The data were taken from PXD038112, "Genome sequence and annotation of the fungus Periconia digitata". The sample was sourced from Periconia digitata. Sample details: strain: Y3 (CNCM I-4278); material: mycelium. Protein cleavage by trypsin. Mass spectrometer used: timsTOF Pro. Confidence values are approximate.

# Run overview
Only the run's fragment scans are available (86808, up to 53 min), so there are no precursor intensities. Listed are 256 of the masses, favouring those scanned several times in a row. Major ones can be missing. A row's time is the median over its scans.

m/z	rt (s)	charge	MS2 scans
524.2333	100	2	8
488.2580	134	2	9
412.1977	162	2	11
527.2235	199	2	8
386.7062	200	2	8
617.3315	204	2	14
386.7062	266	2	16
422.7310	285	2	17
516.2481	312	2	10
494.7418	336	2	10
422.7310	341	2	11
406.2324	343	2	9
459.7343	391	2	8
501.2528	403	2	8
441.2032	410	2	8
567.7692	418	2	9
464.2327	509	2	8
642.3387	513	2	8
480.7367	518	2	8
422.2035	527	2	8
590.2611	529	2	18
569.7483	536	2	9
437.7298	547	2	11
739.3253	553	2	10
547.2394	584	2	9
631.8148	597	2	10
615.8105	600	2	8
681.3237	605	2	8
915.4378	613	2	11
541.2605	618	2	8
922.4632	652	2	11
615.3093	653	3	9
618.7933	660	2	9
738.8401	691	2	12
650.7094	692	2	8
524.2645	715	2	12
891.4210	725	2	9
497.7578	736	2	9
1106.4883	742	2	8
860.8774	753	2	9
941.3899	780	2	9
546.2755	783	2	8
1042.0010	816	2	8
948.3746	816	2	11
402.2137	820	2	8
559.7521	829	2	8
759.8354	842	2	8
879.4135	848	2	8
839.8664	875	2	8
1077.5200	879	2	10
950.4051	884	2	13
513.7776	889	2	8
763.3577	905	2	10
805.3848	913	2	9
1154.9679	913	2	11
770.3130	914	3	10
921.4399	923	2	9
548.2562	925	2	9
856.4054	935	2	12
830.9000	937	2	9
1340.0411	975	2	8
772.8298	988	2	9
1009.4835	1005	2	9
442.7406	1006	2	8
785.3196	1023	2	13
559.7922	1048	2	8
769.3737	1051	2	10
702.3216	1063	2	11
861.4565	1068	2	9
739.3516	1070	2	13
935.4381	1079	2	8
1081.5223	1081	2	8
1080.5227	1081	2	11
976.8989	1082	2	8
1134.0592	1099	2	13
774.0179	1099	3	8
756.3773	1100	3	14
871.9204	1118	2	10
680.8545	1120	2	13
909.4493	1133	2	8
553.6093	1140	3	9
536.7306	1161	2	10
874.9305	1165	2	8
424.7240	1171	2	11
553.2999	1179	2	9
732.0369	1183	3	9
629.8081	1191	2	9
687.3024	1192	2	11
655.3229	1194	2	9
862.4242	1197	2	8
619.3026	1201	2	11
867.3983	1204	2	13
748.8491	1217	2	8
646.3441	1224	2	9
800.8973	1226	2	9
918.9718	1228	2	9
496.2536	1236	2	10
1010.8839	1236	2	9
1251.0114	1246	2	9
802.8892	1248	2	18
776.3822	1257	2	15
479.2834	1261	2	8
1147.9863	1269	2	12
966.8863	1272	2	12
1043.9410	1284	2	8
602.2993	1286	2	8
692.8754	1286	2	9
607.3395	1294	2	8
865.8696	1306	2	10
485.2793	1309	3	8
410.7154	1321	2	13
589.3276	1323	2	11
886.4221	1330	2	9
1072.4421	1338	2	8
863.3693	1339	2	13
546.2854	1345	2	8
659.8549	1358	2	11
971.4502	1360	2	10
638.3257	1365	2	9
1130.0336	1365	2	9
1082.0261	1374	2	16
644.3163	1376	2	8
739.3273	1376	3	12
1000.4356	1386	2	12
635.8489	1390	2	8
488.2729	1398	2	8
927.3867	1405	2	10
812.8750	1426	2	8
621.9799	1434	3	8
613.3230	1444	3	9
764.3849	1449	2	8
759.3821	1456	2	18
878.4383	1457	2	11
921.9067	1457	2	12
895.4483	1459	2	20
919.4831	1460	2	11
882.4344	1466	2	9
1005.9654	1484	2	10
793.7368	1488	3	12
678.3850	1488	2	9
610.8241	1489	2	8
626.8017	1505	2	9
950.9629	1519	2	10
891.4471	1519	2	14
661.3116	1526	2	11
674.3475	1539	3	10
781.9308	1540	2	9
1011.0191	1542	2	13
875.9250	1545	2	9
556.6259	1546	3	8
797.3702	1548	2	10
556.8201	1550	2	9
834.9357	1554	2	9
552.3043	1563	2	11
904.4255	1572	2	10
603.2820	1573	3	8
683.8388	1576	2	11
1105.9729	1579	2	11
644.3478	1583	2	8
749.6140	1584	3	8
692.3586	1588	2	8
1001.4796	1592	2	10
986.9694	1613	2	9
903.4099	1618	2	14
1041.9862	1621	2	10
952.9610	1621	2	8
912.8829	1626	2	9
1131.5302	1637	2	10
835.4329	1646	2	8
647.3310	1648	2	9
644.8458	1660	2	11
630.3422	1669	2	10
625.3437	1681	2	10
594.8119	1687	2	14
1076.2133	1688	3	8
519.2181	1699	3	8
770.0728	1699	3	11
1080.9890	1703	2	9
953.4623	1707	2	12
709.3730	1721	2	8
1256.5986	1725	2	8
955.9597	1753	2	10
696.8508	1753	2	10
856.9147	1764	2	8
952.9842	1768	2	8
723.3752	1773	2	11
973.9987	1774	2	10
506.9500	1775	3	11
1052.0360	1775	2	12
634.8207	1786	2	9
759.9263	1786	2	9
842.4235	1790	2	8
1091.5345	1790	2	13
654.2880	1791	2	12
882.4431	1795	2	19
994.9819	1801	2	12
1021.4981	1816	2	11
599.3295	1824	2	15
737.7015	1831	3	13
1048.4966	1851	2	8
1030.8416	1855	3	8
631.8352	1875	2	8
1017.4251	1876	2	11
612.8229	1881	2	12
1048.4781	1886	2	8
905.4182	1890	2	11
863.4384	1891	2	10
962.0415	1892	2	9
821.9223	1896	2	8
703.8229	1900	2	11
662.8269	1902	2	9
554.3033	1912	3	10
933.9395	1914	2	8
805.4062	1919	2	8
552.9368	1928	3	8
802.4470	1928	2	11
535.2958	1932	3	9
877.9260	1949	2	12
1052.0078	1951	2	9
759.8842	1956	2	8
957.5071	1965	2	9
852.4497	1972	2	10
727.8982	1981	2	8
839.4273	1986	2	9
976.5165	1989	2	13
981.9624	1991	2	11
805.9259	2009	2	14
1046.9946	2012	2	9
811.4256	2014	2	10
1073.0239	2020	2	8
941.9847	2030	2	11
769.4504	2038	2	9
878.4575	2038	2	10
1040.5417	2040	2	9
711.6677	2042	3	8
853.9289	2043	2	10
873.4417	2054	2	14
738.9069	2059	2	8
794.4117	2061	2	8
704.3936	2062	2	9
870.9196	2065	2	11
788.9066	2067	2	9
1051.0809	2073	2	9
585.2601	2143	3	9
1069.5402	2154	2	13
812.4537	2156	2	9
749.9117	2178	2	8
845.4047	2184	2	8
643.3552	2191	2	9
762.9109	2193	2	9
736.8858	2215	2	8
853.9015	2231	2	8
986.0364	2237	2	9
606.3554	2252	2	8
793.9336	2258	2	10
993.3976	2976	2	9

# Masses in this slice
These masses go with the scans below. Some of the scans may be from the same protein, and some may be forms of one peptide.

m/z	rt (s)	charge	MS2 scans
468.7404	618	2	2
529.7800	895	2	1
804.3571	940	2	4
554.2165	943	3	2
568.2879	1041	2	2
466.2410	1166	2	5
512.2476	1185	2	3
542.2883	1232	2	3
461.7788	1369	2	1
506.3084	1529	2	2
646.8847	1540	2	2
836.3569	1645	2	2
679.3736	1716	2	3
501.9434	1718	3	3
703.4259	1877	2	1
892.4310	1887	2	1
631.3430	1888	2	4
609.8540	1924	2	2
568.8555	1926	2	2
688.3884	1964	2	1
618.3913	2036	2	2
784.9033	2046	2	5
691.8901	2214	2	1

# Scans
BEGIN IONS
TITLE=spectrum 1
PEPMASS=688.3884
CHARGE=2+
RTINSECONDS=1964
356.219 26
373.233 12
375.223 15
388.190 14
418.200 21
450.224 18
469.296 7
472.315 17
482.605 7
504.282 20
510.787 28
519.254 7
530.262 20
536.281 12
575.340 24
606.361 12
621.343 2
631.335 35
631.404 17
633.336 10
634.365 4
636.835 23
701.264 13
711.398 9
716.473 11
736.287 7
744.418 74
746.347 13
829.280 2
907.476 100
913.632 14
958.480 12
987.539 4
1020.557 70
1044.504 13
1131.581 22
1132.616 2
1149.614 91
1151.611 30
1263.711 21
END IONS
Likeliest peptide: ILEIYLQQVEK - near certain
From: Importin N-terminal domain-containing protein (PDIGIT_LOCUS13461, A0A9W4USR1)
Annotation: 907.476 -> y7+ | 1149.614 -> y9+ | 744.418 -> y6+ | 1020.557 -> y8+ | 631.335 -> y5+ | 510.787 -> y8++ | 356.219 -> b3+ | 1131.581 -> y9-H2O+ | 375.223 -> y3+ | 469.296 -> b4+

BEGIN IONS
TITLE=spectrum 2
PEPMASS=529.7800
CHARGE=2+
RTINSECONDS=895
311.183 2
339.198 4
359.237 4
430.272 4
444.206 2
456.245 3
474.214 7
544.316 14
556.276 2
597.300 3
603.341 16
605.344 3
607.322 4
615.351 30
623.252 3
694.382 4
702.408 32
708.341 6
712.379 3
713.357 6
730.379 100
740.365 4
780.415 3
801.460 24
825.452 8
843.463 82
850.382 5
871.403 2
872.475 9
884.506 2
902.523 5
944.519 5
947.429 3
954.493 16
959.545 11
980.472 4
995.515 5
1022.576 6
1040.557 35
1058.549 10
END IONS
Likeliest peptide: NTLDANAAIR - near certain
From: Importin N-terminal domain-containing protein (PDIGIT_LOCUS13461, A0A9W4USR1)
Annotation: 730.379 -> y7+ | 843.463 -> y8+ | 615.351 -> y6+ | 544.316 -> y5+ | 1058.549 -> precursor+ | 825.452 -> y8-H2O+ | 713.357 -> y7-NH3+ | 430.272 -> y4+ | 359.237 -> y3+ | 444.206 -> b4+

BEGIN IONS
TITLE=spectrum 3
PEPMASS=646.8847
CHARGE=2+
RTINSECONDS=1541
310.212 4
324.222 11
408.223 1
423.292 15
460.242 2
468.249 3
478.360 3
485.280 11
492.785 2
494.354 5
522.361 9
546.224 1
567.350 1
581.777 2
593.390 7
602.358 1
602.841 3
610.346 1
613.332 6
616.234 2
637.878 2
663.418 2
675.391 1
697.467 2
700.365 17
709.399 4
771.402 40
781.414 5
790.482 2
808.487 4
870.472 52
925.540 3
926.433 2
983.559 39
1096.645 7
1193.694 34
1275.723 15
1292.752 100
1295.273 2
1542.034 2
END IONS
Likeliest peptide: VPILVASQPNVR - near certain
From: Importin N-terminal domain-containing protein (PDIGIT_LOCUS13461, A0A9W4USR1)
Annotation: 1292.752 -> precursor+ | 870.472 -> y8+ | 771.402 -> y7+ | 983.559 -> y9+ | 1193.694 -> y11+ | 700.365 -> y6+ | 423.292 -> b4+ | 485.280 -> y4+ | 522.361 -> b5+ | 593.390 -> b6+ | 1096.645 -> y10+ | 613.332 -> y5+ | 310.212 -> b3+ | 808.487 -> b8+ | 468.249 -> y4-NH3+ | 637.878 -> precursor-H2O++ | 790.482 -> b8-H2O+

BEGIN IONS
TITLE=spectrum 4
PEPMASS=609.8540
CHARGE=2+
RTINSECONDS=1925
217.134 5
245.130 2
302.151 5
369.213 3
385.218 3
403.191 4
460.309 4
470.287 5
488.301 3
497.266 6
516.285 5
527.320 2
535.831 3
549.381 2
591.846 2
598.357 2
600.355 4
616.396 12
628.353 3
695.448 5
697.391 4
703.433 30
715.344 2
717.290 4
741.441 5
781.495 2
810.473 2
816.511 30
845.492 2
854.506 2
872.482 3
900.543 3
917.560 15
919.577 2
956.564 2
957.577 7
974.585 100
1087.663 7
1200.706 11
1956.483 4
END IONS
Likeliest peptide: MIGTLSGVILSK - near certain
From: Importin N-terminal domain-containing protein (PDIGIT_LOCUS13461, A0A9W4USR1)
Annotation: 974.585 -> y10+ | 703.433 -> y7+ | 816.511 -> y8+ | 917.560 -> y9+ | 616.396 -> y6+ | 1087.663 -> y11+ | 302.151 -> b3+ | 516.285 -> b5+ | 217.134 -> a2+ | 460.309 -> y4+ | 872.482 -> b9+ | 900.543 -> y9-NH3+ | 956.564 -> y10-H2O+ | 245.130 -> b2+

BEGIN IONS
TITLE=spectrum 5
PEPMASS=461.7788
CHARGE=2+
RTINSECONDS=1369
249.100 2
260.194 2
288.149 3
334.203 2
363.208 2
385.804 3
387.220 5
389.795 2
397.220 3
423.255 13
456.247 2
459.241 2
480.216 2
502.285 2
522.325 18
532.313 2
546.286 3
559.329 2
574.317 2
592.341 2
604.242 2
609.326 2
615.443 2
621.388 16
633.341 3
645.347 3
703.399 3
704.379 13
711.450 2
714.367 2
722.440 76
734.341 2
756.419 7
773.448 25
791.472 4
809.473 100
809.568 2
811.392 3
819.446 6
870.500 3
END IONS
Likeliest peptide: LSTVVYLK - near certain
From: Importin N-terminal domain-containing protein (PDIGIT_LOCUS13461, A0A9W4USR1)
Annotation: 809.473 -> y7+ | 722.440 -> y6+ | 522.325 -> y4+ | 621.388 -> y5+ | 423.255 -> y3+ | 387.220 -> internal-STVV | 791.472 -> y7-H2O+ | 645.347 -> b6-H2O+ | 260.194 -> y2+

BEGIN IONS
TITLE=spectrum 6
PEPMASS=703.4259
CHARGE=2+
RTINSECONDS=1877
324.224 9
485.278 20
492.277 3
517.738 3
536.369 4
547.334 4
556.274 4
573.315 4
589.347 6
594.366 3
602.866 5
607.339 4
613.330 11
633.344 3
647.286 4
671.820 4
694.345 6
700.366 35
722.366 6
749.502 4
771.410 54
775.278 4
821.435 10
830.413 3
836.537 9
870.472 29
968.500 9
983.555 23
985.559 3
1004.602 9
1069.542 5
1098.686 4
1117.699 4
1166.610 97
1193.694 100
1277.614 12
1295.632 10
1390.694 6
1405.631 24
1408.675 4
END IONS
Relative to scan 3, this peptide measures about 113.08 Da heavier. Recurring here: scan 3's y4+, y5+, y6+, y7+, y8+, y9+ and y11+. Moved by the same mass: that scan's b4+ to 536.369 (b5+ here).
Likeliest peptide: LVPILVASQPNVR - near certain
From: Importin N-terminal domain-containing protein (PDIGIT_LOCUS13461, A0A9W4USR1)
Annotation: 1193.694 -> y11+ | 771.410 -> y7+ | 700.366 -> y6+ | 870.472 -> y8+ | 983.555 -> y9+ | 485.278 -> y4+ | 613.330 -> y5+ | 324.224 -> internal-PIL | 536.369 -> b5+ | 492.277 -> y9++

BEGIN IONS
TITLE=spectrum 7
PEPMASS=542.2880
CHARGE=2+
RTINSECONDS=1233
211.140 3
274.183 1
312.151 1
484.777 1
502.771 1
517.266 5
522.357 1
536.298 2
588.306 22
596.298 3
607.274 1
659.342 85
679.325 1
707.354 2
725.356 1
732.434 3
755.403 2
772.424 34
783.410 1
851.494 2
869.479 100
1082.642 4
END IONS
Likeliest peptide: DVPLAANEVR - near certain
From: FCP1 homology domain-containing protein (PDIGIT_LOCUS10411, A0A9W4UJV2)
Annotation: 869.479 -> y8+ | 659.342 -> y6+ | 772.424 -> y7+ | 588.306 -> y5+ | 517.266 -> y4+ | 596.298 -> internal-PLAANE | 755.403 -> y7-NH3+ | 274.183 -> y2+ | 312.151 -> b3+ | 484.777 -> y9++

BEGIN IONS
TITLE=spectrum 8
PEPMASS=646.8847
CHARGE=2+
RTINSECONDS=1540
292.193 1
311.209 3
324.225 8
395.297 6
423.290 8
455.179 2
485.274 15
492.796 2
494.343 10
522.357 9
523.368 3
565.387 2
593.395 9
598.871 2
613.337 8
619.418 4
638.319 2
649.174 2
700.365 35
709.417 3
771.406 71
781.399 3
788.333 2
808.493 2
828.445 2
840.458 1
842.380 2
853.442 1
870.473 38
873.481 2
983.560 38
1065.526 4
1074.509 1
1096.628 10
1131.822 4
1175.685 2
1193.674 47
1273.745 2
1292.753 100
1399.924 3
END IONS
Same precursor as scan 3 and at about the same time. Shared peaks include scan 3's y4+, y5+, y6+, y7+, y8+, y9+, y10+ and y11+.
Likeliest peptide: VPILVASQPNVR - near certain
From: Importin N-terminal domain-containing protein (PDIGIT_LOCUS13461, A0A9W4USR1)
Annotation: 1292.753 -> precursor+ | 771.406 -> y7+ | 1193.674 -> y11+ | 870.473 -> y8+ | 983.560 -> y9+ | 700.365 -> y6+ | 485.274 -> y4+ | 1096.628 -> y10+ | 522.357 -> b5+ | 593.395 -> b6+ | 613.337 -> y5+ | 324.225 -> internal-PIL | 423.290 -> b4+ | 395.297 -> a4+ | 808.493 -> b8+ | 1175.685 -> y11-H2O+ | 853.442 -> y8-NH3+ | 292.193 -> b3-H2O+

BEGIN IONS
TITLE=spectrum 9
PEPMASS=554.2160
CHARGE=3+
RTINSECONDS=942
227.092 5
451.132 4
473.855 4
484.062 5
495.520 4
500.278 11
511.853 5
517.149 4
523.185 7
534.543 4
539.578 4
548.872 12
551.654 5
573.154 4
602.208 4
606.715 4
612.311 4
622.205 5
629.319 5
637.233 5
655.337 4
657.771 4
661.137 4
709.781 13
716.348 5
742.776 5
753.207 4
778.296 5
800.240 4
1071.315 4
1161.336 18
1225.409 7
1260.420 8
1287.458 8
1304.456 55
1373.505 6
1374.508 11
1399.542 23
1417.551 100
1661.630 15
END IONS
Likeliest peptide: DQITDTSMSEPQQK with an iron(III) ion in place of three protons (+52.911 Da) (unlocalised) - toss-up
From: FCP1 homology domain-containing protein (PDIGIT_LOCUS10411, A0A9W4UJV2), if the peptide is right
Annotation: 1417.551 -> y12+ | 1304.456 -> y11+ | 1399.542 -> y12-H2O+ | 1161.336 -> b10+ | 500.278 -> y4+ | 716.348 -> y6+ | 629.319 -> y5+ | 602.208 -> y10++

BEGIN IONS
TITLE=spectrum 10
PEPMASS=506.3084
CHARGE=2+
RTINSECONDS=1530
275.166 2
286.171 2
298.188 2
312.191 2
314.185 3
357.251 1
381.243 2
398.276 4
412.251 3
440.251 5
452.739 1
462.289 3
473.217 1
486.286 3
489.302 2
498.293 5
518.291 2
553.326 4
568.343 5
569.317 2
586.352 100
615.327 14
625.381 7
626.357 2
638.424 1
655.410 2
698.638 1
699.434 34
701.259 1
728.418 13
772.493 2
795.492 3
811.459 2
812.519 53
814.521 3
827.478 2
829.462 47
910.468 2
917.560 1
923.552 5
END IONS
Likeliest peptide: AQLIPTLQK - near certain
From: Importin N-terminal domain-containing protein (PDIGIT_LOCUS13461, A0A9W4USR1)
Annotation: 586.352 -> y5+ | 812.519 -> y7+ | 699.434 -> y6+ | 923.552 -> y8-NH3+ | 440.251 -> internal-PTLQ | 568.343 -> y5-H2O+ | 795.492 -> y7-NH3+ | 489.302 -> y4+ | 275.166 -> y2+ | 312.191 -> internal-IPT
Further peaks fit a co-eluting peptide: AITLEEPLK, charge 2, m/z 507.29; its peaks: 486.286 -> y4+ | 615.327 -> y5+ | 728.418 -> y6+ | 829.462 -> y7+

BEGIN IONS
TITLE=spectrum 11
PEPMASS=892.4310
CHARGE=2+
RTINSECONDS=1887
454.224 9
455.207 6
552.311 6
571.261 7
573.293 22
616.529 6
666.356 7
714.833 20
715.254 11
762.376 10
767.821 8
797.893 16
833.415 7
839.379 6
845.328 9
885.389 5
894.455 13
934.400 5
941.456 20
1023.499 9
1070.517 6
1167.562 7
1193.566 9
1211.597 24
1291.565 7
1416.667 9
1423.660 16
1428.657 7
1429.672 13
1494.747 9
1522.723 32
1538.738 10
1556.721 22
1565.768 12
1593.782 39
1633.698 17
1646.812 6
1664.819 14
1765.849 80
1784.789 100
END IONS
Likeliest peptide: KLNFYEEVTSPDVAAT - near certain
From: Importin N-terminal domain-containing protein (PDIGIT_LOCUS13461, A0A9W4USR1)
Annotation: 1593.782 -> b14+ | 1522.723 -> b13+ | 1211.597 -> b10+ | 573.293 -> y6+ | 1423.660 -> b12+ | 1664.819 -> b15+ | 1193.566 -> b10-H2O+ | 1494.747 -> a13+ | 1023.499 -> b8+ | 666.356 -> b5+ | 1428.657 -> y13+ | 1646.812 -> b15-H2O+

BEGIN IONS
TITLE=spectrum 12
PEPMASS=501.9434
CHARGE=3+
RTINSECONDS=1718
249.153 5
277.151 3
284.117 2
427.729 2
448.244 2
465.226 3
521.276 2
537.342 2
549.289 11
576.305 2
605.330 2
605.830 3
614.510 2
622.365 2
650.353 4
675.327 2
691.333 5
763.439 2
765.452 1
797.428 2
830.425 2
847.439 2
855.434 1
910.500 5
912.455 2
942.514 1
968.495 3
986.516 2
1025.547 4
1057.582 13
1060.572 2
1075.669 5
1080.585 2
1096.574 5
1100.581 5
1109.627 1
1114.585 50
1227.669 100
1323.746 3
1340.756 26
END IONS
Likeliest peptide: YLLGPIRPEFNGK - near certain
From: FCP1 homology domain-containing protein (PDIGIT_LOCUS10411, A0A9W4UJV2)
Annotation: 1227.669 -> y11+ | 1114.585 -> y10+ | 1340.756 -> y12+ | 1057.582 -> y9+ | 549.289 -> y10-NH3++ | 249.153 -> a2+ | 691.333 -> y6+ | 1096.574 -> y10-H2O+ | 605.830 -> y11-NH3++ | 277.151 -> b2+ | 847.439 -> y7+ | 605.330 -> y11-H2O++ | 942.514 -> y8-H2O+

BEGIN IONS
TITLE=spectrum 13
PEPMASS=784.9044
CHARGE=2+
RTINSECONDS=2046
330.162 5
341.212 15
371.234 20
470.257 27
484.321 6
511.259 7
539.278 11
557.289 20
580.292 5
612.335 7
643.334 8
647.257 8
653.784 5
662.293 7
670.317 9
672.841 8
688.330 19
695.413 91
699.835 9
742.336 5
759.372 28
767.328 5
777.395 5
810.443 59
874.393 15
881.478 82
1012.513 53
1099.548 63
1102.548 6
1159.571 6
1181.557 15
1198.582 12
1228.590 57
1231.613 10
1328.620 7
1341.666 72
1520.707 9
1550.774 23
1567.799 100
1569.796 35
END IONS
Likeliest peptide: NILESMADPNLPVR - near certain
From: Importin N-terminal domain-containing protein (PDIGIT_LOCUS13461, A0A9W4USR1)
Annotation: 695.413 -> y6+ | 881.478 -> y8+ | 1341.666 -> y12+ | 1099.548 -> y10+ | 810.443 -> y7+ | 1228.590 -> y11+ | 1012.513 -> y9+ | 759.372 -> b7+ | 470.257 -> b4+ | 557.289 -> b5+ | 371.234 -> y3+ | 688.330 -> b6+ | 341.212 -> b3+ | 1181.557 -> b11-NH3+ | 874.393 -> b8+ | 1198.582 -> b11+ | 539.278 -> b5-H2O+ | 670.317 -> b6-H2O+ | 484.321 -> y4+ | 330.162 -> internal-LES | 742.336 -> b7-NH3+

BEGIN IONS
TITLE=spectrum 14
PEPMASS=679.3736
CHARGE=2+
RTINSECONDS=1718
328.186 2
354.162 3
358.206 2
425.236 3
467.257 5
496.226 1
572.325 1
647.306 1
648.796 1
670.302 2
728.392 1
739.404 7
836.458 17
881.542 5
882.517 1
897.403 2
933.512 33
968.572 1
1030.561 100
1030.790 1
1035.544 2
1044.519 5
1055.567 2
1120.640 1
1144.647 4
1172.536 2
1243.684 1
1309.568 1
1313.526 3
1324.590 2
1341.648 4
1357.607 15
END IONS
Likeliest peptide: VDLPPPPPLEQR - near certain
From: FCP1 homology domain-containing protein (PDIGIT_LOCUS10411, A0A9W4UJV2)
Annotation: 1030.561 -> y9+ | 933.512 -> y8+ | 836.458 -> y7+ | 739.404 -> y6+ | 467.257 -> y8++ | 425.236 -> b4+ | 328.186 -> b3+ | 1055.567 -> b10+ | 572.325 -> y10++

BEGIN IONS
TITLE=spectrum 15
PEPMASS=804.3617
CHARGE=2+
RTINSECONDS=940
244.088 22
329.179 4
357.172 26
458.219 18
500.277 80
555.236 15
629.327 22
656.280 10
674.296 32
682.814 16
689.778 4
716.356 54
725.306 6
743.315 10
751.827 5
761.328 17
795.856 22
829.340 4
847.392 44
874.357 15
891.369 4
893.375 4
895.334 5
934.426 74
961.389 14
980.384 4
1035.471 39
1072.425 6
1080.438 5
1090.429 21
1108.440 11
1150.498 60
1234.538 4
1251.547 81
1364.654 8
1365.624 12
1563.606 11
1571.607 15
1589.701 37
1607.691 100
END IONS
Likeliest peptide: DQITDTSMSEPQQK - near certain
From: FCP1 homology domain-containing protein (PDIGIT_LOCUS10411, A0A9W4UJV2)
Annotation: 1251.547 -> y11+ | 500.277 -> y4+ | 934.426 -> y8+ | 1150.498 -> y10+ | 716.356 -> y6+ | 847.392 -> y7+ | 1035.471 -> y9+ | 674.296 -> b6+ | 357.172 -> b3+ | 244.088 -> b2+ | 795.856 -> precursor-NH3++ | 629.327 -> y5+ | 1090.429 -> b10-H2O+ | 458.219 -> b4+ | 761.328 -> b7+ | 682.814 -> y12++ | 874.357 -> b8-H2O+ | 555.236 -> b5-H2O+ | 961.389 -> b9-H2O+ | 1108.440 -> b10+ | 743.315 -> b7-H2O+ | 656.280 -> b6-H2O+ | 1080.438 -> a10+ | 1234.538 -> y11-NH3+ | 329.179 -> a3+

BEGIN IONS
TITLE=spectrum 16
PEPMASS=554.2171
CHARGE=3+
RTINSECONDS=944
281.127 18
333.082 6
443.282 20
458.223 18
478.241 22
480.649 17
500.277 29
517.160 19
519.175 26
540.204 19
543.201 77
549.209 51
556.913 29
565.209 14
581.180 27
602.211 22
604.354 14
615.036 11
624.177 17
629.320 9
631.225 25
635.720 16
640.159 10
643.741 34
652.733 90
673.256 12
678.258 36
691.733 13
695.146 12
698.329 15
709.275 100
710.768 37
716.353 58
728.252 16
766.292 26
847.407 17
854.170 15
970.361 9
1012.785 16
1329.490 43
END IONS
Compared with scan 15, the neutral mass is about 52.92 Da heavier. Shared peaks include that scan's b4+, y4+, y5+, y6+ and y7+. Moved by the same mass, divided by the ion's charge: that scan's y12++ to 709.275.
Likeliest peptide: DQITDTSMSEPQQK plus an iron(III) ion in place of three protons (+52.911 Da), site not determined - very likely
From: FCP1 homology domain-containing protein (PDIGIT_LOCUS10411, A0A9W4UJV2)
Annotation: 709.275 -> y12++ | 652.733 -> y11++ | 716.353 -> y6+ | 500.277 -> y4+ | 602.211 -> y10++ | 458.223 -> b4+ | 847.407 -> y7+ | 629.320 -> y5+

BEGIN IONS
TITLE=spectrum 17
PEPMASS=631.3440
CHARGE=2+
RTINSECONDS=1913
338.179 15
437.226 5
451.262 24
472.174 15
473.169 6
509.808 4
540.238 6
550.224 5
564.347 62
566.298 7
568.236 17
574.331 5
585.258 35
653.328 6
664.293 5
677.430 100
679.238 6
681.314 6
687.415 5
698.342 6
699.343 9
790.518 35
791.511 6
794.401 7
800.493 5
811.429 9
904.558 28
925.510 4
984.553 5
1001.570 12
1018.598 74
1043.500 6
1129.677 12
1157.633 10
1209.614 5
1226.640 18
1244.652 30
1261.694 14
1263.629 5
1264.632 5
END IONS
Likeliest peptide: DQNNLIIIYR - near certain
From: Importin N-terminal domain-containing protein (PDIGIT_LOCUS13461, A0A9W4USR1)
Annotation: 677.430 -> y5+ | 1018.598 -> y8+ | 564.347 -> y4+ | 585.258 -> b5+ | 790.518 -> y6+ | 904.558 -> y7+ | 451.262 -> y3+ | 568.236 -> b5-NH3+ | 338.179 -> y2+ | 472.174 -> b4+ | 1001.570 -> y8-NH3+ | 811.429 -> b7+ | 794.401 -> b7-NH3+ | 698.342 -> b6+ | 681.314 -> b6-NH3+ | 509.808 -> y8++

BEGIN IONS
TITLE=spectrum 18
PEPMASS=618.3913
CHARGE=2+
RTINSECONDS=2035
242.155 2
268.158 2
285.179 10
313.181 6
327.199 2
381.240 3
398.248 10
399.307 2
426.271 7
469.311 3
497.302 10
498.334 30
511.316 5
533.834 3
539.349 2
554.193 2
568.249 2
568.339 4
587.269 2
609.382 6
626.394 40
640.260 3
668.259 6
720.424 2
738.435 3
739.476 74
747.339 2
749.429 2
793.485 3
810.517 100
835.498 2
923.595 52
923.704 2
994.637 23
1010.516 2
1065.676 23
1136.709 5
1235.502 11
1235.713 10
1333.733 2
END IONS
Likeliest peptide: VAAALALQPLIR - near certain
From: Importin N-terminal domain-containing protein (PDIGIT_LOCUS13461, A0A9W4USR1)
Annotation: 810.517 -> y7+ | 739.476 -> y6+ | 923.595 -> y8+ | 626.394 -> y5+ | 498.334 -> y4+ | 994.637 -> y9+ | 1065.676 -> y10+ | 497.302 -> b6+ | 426.271 -> b5+ | 609.382 -> precursor-H2O++ | 313.181 -> b4+ | 1136.709 -> y11+ | 469.311 -> a6+ | 793.485 -> y7-NH3+ | 738.435 -> b8+ | 835.498 -> b9+ | 720.424 -> b8-H2O+ | 327.199 -> internal-AAAL

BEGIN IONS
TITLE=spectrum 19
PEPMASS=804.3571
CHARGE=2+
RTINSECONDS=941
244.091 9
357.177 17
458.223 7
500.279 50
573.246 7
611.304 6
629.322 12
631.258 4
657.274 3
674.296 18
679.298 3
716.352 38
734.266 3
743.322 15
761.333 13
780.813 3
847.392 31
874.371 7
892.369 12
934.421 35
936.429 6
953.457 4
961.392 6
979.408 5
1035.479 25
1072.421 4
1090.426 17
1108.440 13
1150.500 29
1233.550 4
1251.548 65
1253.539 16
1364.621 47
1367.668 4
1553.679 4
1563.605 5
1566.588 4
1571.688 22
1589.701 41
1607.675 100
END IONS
The same precursor as scan 15 and at about the same time. Recurring here: scan 15's y4+, y5+, y6+, y7+, y8+, y9+, y10+ and y11+.
Likeliest peptide: DQITDTSMSEPQQK - near certain
From: FCP1 homology domain-containing protein (PDIGIT_LOCUS10411, A0A9W4UJV2)
Annotation: 1251.548 -> y11+ | 500.279 -> y4+ | 1364.621 -> y12+ | 716.352 -> y6+ | 934.421 -> y8+ | 847.392 -> y7+ | 1150.500 -> y10+ | 1035.479 -> y9+ | 674.296 -> b6+ | 357.177 -> b3+ | 1090.426 -> b10-H2O+ | 743.322 -> b7-H2O+ | 761.333 -> b7+ | 1108.440 -> b10+ | 629.322 -> y5+ | 892.369 -> b8+ | 244.091 -> b2+ | 874.371 -> b8-H2O+ | 458.223 -> b4+ | 573.246 -> b5+ | 961.392 -> b9-H2O+ | 611.304 -> y5-H2O+ | 979.408 -> b9+ | 1233.550 -> y11-H2O+ | 657.274 -> b6-NH3+

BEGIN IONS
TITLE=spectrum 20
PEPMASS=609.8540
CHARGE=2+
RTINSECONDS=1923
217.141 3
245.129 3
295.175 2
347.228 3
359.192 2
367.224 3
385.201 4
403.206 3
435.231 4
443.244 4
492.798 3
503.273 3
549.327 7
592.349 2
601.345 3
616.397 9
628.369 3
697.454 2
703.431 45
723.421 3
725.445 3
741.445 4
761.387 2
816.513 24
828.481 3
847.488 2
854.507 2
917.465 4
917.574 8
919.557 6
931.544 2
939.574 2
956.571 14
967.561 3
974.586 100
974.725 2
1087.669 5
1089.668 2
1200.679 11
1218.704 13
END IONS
Same precursor as scan 4 and at about the same time. The peaks in common include that scan's b2+, y6+, y7+, y8+, y9+, y10+ and y11+.
Likeliest peptide: MIGTLSGVILSK - near certain
From: Importin N-terminal domain-containing protein (PDIGIT_LOCUS13461, A0A9W4USR1)
Annotation: 974.586 -> y10+ | 703.431 -> y7+ | 816.513 -> y8+ | 956.571 -> y10-H2O+ | 1218.704 -> precursor+ | 616.397 -> y6+ | 917.574 -> y9+ | 1087.669 -> y11+ | 967.561 -> b10-H2O+ | 347.228 -> y3+ | 403.206 -> b4+ | 245.129 -> b2+ | 601.345 -> precursor-NH3++ | 217.141 -> a2+ | 359.192 -> internal-GTLS

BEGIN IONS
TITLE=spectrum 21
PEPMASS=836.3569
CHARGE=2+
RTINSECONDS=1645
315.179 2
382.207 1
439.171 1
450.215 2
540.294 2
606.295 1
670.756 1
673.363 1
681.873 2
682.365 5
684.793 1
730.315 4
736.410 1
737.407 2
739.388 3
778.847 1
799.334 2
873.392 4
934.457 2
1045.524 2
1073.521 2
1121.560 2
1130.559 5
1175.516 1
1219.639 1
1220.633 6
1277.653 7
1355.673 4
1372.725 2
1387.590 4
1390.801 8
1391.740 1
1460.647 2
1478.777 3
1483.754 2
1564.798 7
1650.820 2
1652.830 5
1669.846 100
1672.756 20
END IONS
Likeliest peptide: DPPEC[Carbamidomethyl]SLPEDLDER - likely
From: Importin N-terminal domain-containing protein (PDIGIT_LOCUS13461, A0A9W4USR1), if the peptide is right
Annotation: 873.392 -> y7+ | 730.315 -> y12++ | 799.334 -> b7+ | 1073.521 -> y9+ | 778.847 -> y13++

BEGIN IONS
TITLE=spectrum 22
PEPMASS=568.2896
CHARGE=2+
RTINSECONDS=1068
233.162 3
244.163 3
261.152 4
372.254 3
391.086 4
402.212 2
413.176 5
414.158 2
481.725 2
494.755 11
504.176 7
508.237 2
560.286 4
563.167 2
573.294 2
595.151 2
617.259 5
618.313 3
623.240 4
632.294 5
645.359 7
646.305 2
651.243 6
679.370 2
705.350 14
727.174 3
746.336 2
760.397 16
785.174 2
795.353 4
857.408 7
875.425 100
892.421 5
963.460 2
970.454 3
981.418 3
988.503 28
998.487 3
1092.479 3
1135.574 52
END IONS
Likeliest peptide: FLDDC[Carbamidomethyl]IKPK - near certain
From: Importin N-terminal domain-containing protein (PDIGIT_LOCUS13461, A0A9W4USR1)
Annotation: 875.425 -> y7+ | 1135.574 -> precursor+ | 988.503 -> y8+ | 760.397 -> y6+ | 494.755 -> y8++ | 857.408 -> y7-H2O+ | 645.359 -> y5+ | 651.243 -> b5+ | 892.421 -> b7+ | 623.240 -> a5+ | 391.086 -> internal-DDC[Carbamidomethyl] | 233.162 -> a2+ | 372.254 -> y3+ | 244.163 -> y2+ | 402.212 -> internal-C[Carbamidomethyl]IK

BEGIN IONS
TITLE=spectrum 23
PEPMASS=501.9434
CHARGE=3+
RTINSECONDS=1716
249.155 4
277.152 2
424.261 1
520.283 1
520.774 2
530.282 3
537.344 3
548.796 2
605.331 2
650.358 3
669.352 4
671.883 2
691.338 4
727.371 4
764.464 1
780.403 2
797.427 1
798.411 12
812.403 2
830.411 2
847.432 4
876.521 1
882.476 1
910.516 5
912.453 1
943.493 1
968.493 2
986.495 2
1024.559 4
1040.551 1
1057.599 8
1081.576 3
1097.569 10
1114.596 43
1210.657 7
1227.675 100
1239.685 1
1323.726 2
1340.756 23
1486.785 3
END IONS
The same precursor as scan 12 and at about the same time. Shared peaks include scan 12's b2+, y6+, y7+, y10+, y11+ and y12+.
Likeliest peptide: YLLGPIRPEFNGK - near certain
From: FCP1 homology domain-containing protein (PDIGIT_LOCUS10411, A0A9W4UJV2)
Annotation: 1227.675 -> y11+ | 1114.596 -> y10+ | 1340.756 -> y12+ | 1097.569 -> y10-NH3+ | 1210.657 -> y11-NH3+ | 847.432 -> y7+ | 249.155 -> a2+ | 691.338 -> y6+ | 605.331 -> y11-H2O++ | 1323.726 -> y12-NH3+ | 830.411 -> y7-NH3+ | 548.796 -> y10-H2O++ | 520.774 -> y9-NH3++ | 277.152 -> b2+ | 520.283 -> y9-H2O++ | 424.261 -> internal-GPIR | 943.493 -> y8-NH3+ | 1040.551 -> y9-NH3+

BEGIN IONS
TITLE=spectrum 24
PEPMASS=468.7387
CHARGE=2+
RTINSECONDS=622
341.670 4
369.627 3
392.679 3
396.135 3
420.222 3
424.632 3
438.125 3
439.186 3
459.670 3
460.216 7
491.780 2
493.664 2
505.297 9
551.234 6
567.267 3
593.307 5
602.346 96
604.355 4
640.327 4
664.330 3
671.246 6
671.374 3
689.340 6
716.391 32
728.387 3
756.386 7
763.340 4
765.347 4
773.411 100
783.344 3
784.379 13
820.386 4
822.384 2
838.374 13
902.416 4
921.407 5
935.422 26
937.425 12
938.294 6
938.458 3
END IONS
Likeliest peptide: YGNPSTLGK - near certain
From: Importin N-terminal domain-containing protein (PDIGIT_LOCUS13461, A0A9W4USR1)
Annotation: 773.411 -> y8+ | 602.346 -> y6+ | 716.391 -> y7+ | 505.297 -> y5+ | 756.386 -> y8-NH3+

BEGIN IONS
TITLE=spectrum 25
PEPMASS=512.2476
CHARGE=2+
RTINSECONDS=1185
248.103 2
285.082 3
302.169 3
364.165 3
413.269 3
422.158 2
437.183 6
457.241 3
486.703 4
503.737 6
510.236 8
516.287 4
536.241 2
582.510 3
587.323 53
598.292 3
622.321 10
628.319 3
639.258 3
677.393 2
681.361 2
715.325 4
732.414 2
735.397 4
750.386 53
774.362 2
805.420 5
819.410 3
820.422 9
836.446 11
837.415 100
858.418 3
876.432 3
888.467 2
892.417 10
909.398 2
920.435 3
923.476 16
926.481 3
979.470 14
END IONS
Likeliest peptide: WSYANLNR - near certain
From: Importin N-terminal domain-containing protein (PDIGIT_LOCUS13461, A0A9W4USR1)
Annotation: 837.415 -> y7+ | 750.386 -> y6+ | 587.323 -> y5+ | 503.737 -> precursor-NH3++ | 437.183 -> b3+ | 516.287 -> y4+ | 819.410 -> y7-H2O+

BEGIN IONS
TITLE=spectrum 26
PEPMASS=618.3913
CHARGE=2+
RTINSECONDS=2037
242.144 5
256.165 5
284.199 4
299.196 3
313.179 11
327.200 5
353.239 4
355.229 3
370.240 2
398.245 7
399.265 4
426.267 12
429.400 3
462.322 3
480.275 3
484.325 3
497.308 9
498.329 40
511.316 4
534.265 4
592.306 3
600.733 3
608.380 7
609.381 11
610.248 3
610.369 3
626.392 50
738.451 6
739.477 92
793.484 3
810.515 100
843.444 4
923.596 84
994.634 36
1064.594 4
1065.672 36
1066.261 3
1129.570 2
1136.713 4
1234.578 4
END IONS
Same precursor as scan 18 and at about the same time. Shared peaks include that scan's y4+, y5+, y6+, y7+, y8+, y9+, y10+ and y11+.
Likeliest peptide: VAAALALQPLIR - near certain
From: Importin N-terminal domain-containing protein (PDIGIT_LOCUS13461, A0A9W4USR1)
Annotation: 810.515 -> y7+ | 739.477 -> y6+ | 923.596 -> y8+ | 626.392 -> y5+ | 498.329 -> y4+ | 1065.672 -> y10+ | 994.634 -> y9+ | 426.267 -> b5+ | 609.381 -> precursor-H2O++ | 313.179 -> b4+ | 497.308 -> b6+ | 738.451 -> b8+ | 327.200 -> internal-AAAL | 242.144 -> b3+ | 256.165 -> internal-AAL | 1136.713 -> y11+ | 793.484 -> y7-NH3+ | 370.240 -> y6++

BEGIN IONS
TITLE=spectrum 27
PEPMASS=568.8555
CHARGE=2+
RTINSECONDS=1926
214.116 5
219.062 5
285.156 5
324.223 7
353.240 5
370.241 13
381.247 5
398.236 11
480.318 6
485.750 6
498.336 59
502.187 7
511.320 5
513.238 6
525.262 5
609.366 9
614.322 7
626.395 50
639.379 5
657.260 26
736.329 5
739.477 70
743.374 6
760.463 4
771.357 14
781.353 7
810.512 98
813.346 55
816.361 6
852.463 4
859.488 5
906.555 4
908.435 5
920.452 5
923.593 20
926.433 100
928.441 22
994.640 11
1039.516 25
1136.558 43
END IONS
Against scan 18, this peptide measures about 99.07 Da lighter. Recurring here: that scan's y4+, y5+, y6+, y7+, y8+ and y9+. Moved by the same mass: scan 18's b4+ to 214.116 (b3+ here), b6+ to 398.236 (b5+ here), b8+ to 639.379 (b7+ here).
Likeliest peptide: AAALALQPLIR - near certain
From: Importin N-terminal domain-containing protein (PDIGIT_LOCUS13461, A0A9W4USR1)
Annotation: 810.512 -> y7+ | 739.477 -> y6+ | 498.336 -> y4+ | 626.395 -> y5+ | 923.593 -> y8+ | 370.241 -> y6++ | 398.236 -> b5+ | 994.640 -> y9+ | 609.366 -> y5-NH3+ | 324.223 -> internal-PLI | 639.379 -> b7+ | 214.116 -> b3+ | 511.320 -> b6+

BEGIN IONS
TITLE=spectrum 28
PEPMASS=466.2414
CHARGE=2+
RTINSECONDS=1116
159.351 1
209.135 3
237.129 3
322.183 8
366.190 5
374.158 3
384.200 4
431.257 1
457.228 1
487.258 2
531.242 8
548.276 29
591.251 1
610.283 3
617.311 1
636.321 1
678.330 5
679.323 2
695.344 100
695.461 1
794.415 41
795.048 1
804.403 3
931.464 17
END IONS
Likeliest peptide: HVFPEFR - near certain
From: Importin N-terminal domain-containing protein (PDIGIT_LOCUS13461, A0A9W4USR1)
Annotation: 695.344 -> y5+ | 794.415 -> y6+ | 548.276 -> y4+ | 931.464 -> precursor+ | 531.242 -> y4-NH3+ | 322.183 -> y2+ | 366.190 -> b3-H2O+ | 384.200 -> b3+ | 237.129 -> b2+ | 209.135 -> a2+ | 610.283 -> b5+ | 457.228 -> precursor-H2O++

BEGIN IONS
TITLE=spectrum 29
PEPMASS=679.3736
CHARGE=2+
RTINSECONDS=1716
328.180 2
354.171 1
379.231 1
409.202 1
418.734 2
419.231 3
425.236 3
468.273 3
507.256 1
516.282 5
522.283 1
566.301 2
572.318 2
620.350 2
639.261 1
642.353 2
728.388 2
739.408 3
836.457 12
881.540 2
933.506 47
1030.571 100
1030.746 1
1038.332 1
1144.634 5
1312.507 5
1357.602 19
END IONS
Same precursor as scan 14 and at about the same time. Shared peaks include scan 14's b3+, b4+, y6+, y7+, y8+, y9+ and y10++.
Likeliest peptide: VDLPPPPPLEQR - very likely
From: FCP1 homology domain-containing protein (PDIGIT_LOCUS10411, A0A9W4UJV2)
Annotation: 1030.571 -> y9+ | 933.506 -> y8+ | 836.457 -> y7+ | 739.408 -> y6+ | 425.236 -> b4+ | 328.180 -> b3+ | 572.318 -> y10++ | 642.353 -> y5+ | 418.734 -> y7++ | 522.283 -> b5+

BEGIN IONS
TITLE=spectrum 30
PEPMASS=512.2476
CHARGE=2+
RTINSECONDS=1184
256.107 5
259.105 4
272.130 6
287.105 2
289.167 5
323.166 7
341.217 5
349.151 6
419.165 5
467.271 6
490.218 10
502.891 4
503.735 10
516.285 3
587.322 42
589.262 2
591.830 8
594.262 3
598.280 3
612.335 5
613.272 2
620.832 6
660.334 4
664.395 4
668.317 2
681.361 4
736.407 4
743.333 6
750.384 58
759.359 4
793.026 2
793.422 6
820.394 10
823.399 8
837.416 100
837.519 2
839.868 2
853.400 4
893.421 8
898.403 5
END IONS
Same precursor as scan 25 and at about the same time. Shared peaks include that scan's y4+, y5+, y6+ and y7+.
Likeliest peptide: WSYANLNR - near certain
From: Importin N-terminal domain-containing protein (PDIGIT_LOCUS13461, A0A9W4USR1)
Annotation: 837.416 -> y7+ | 750.384 -> y6+ | 587.322 -> y5+ | 503.735 -> precursor-NH3++ | 820.394 -> y7-NH3+ | 272.130 -> y2-NH3+ | 349.151 -> internal-YAN | 256.107 -> b2-H2O+ | 419.165 -> b3-H2O+ | 516.285 -> y4+

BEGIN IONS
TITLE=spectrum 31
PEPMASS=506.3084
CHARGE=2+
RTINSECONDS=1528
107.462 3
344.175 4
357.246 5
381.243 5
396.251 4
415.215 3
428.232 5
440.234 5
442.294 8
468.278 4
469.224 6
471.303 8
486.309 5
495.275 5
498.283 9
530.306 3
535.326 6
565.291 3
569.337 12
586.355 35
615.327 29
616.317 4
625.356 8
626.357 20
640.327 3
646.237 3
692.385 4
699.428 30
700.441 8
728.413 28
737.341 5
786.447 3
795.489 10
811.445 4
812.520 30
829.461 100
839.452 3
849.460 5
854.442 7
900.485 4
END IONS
The same precursor as scan 10 and at about the same time. The peaks in common include scan 10's y5+, y6+ and y7+.
Likeliest peptide: AQLIPTLQK - very likely
From: Importin N-terminal domain-containing protein (PDIGIT_LOCUS13461, A0A9W4USR1)
Annotation: 586.355 -> y5+ | 812.520 -> y7+ | 699.428 -> y6+ | 569.337 -> y5-NH3+ | 795.489 -> y7-NH3+

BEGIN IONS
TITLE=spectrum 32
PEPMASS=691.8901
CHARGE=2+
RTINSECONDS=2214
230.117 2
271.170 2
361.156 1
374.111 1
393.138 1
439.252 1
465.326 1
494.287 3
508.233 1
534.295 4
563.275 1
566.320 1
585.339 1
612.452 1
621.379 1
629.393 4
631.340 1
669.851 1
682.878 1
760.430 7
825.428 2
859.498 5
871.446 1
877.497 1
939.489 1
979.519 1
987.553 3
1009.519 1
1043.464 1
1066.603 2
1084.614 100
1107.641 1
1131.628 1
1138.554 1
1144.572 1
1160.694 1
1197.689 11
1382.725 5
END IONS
Likeliest peptide: ANIPQVMQQLLK - near certain
From: Importin N-terminal domain-containing protein (PDIGIT_LOCUS13461, A0A9W4USR1)
Annotation: 1084.614 -> y9+ | 1197.689 -> y10+ | 760.430 -> y6+ | 859.498 -> y7+ | 629.393 -> y5+ | 534.295 -> y9-NH3++ | 987.553 -> y8+ | 494.287 -> y8++ | 271.170 -> a3+ | 682.878 -> precursor-H2O++

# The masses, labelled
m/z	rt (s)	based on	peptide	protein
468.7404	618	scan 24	YGNPSTLGK	Importin N-terminal domain-containing protein (A0A9W4USR1)
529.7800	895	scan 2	NTLDANAAIR	Importin N-terminal domain-containing protein (A0A9W4USR1)
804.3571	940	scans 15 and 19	DQITDTSMSEPQQK	FCP1 homology domain-containing protein (A0A9W4UJV2)
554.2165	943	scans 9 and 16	DQITDTSMSEPQQK with an iron(III) ion in place of three protons (+52.911 Da); the site is not settled	FCP1 homology domain-containing protein (A0A9W4UJV2)
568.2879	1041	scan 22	FLDDC[Carbamidomethyl]IKPK	Importin N-terminal domain-containing protein (A0A9W4USR1)
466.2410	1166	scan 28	HVFPEFR	Importin N-terminal domain-containing protein (A0A9W4USR1)
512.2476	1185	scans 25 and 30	WSYANLNR	Importin N-terminal domain-containing protein (A0A9W4USR1)
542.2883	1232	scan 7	DVPLAANEVR	FCP1 homology domain-containing protein (A0A9W4UJV2)
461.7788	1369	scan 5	LSTVVYLK	Importin N-terminal domain-containing protein (A0A9W4USR1)
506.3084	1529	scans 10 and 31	AQLIPTLQK	Importin N-terminal domain-containing protein (A0A9W4USR1)
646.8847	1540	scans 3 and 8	VPILVASQPNVR	Importin N-terminal domain-containing protein (A0A9W4USR1)
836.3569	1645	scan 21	DPPEC[Carbamidomethyl]SLPEDLDER (uncertain)	Importin N-terminal domain-containing protein (A0A9W4USR1), if the peptide is right
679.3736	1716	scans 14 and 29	VDLPPPPPLEQR	FCP1 homology domain-containing protein (A0A9W4UJV2)
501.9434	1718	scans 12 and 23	YLLGPIRPEFNGK	FCP1 homology domain-containing protein (A0A9W4UJV2)
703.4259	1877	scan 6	LVPILVASQPNVR	Importin N-terminal domain-containing protein (A0A9W4USR1)
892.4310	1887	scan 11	KLNFYEEVTSPDVAAT	Importin N-terminal domain-containing protein (A0A9W4USR1)
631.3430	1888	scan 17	DQNNLIIIYR	Importin N-terminal domain-containing protein (A0A9W4USR1)
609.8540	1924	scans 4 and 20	MIGTLSGVILSK	Importin N-terminal domain-containing protein (A0A9W4USR1)
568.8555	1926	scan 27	AAALALQPLIR	Importin N-terminal domain-containing protein (A0A9W4USR1)
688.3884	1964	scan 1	ILEIYLQQVEK	Importin N-terminal domain-containing protein (A0A9W4USR1)
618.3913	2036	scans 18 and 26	VAAALALQPLIR	Importin N-terminal domain-containing protein (A0A9W4USR1)
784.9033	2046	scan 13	NILESMADPNLPVR	Importin N-terminal domain-containing protein (A0A9W4USR1)
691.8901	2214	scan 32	ANIPQVMQQLLK	Importin N-terminal domain-containing protein (A0A9W4USR1)

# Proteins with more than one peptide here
- Scans 1, 2, 3, 4, 5, 6, 8, 10, 11, 13, 17, 18, 20, 22, 24, 25, 26, 27, 28, 30, 31 and 32: 17 peptides of Importin N-terminal domain-containing protein (PDIGIT_LOCUS13461, A0A9W4USR1). These scans cover residues 12-21, 55-62, 93-114, 261-268, 273-281, 302-312, 331-339, 382-397, 444-455, 470-476, 500-535 and 545-556 of its 1050 residues. Scan 21 may belong here too.
- Scans 7, 12, 14, 15, 16, 19, 23 and 29: 4 peptides of FCP1 homology domain-containing protein (PDIGIT_LOCUS10411, A0A9W4UJV2). These scans cover residues 332-341, 359-370 and 376-402 of its 572 residues. Scan 9 may belong here too.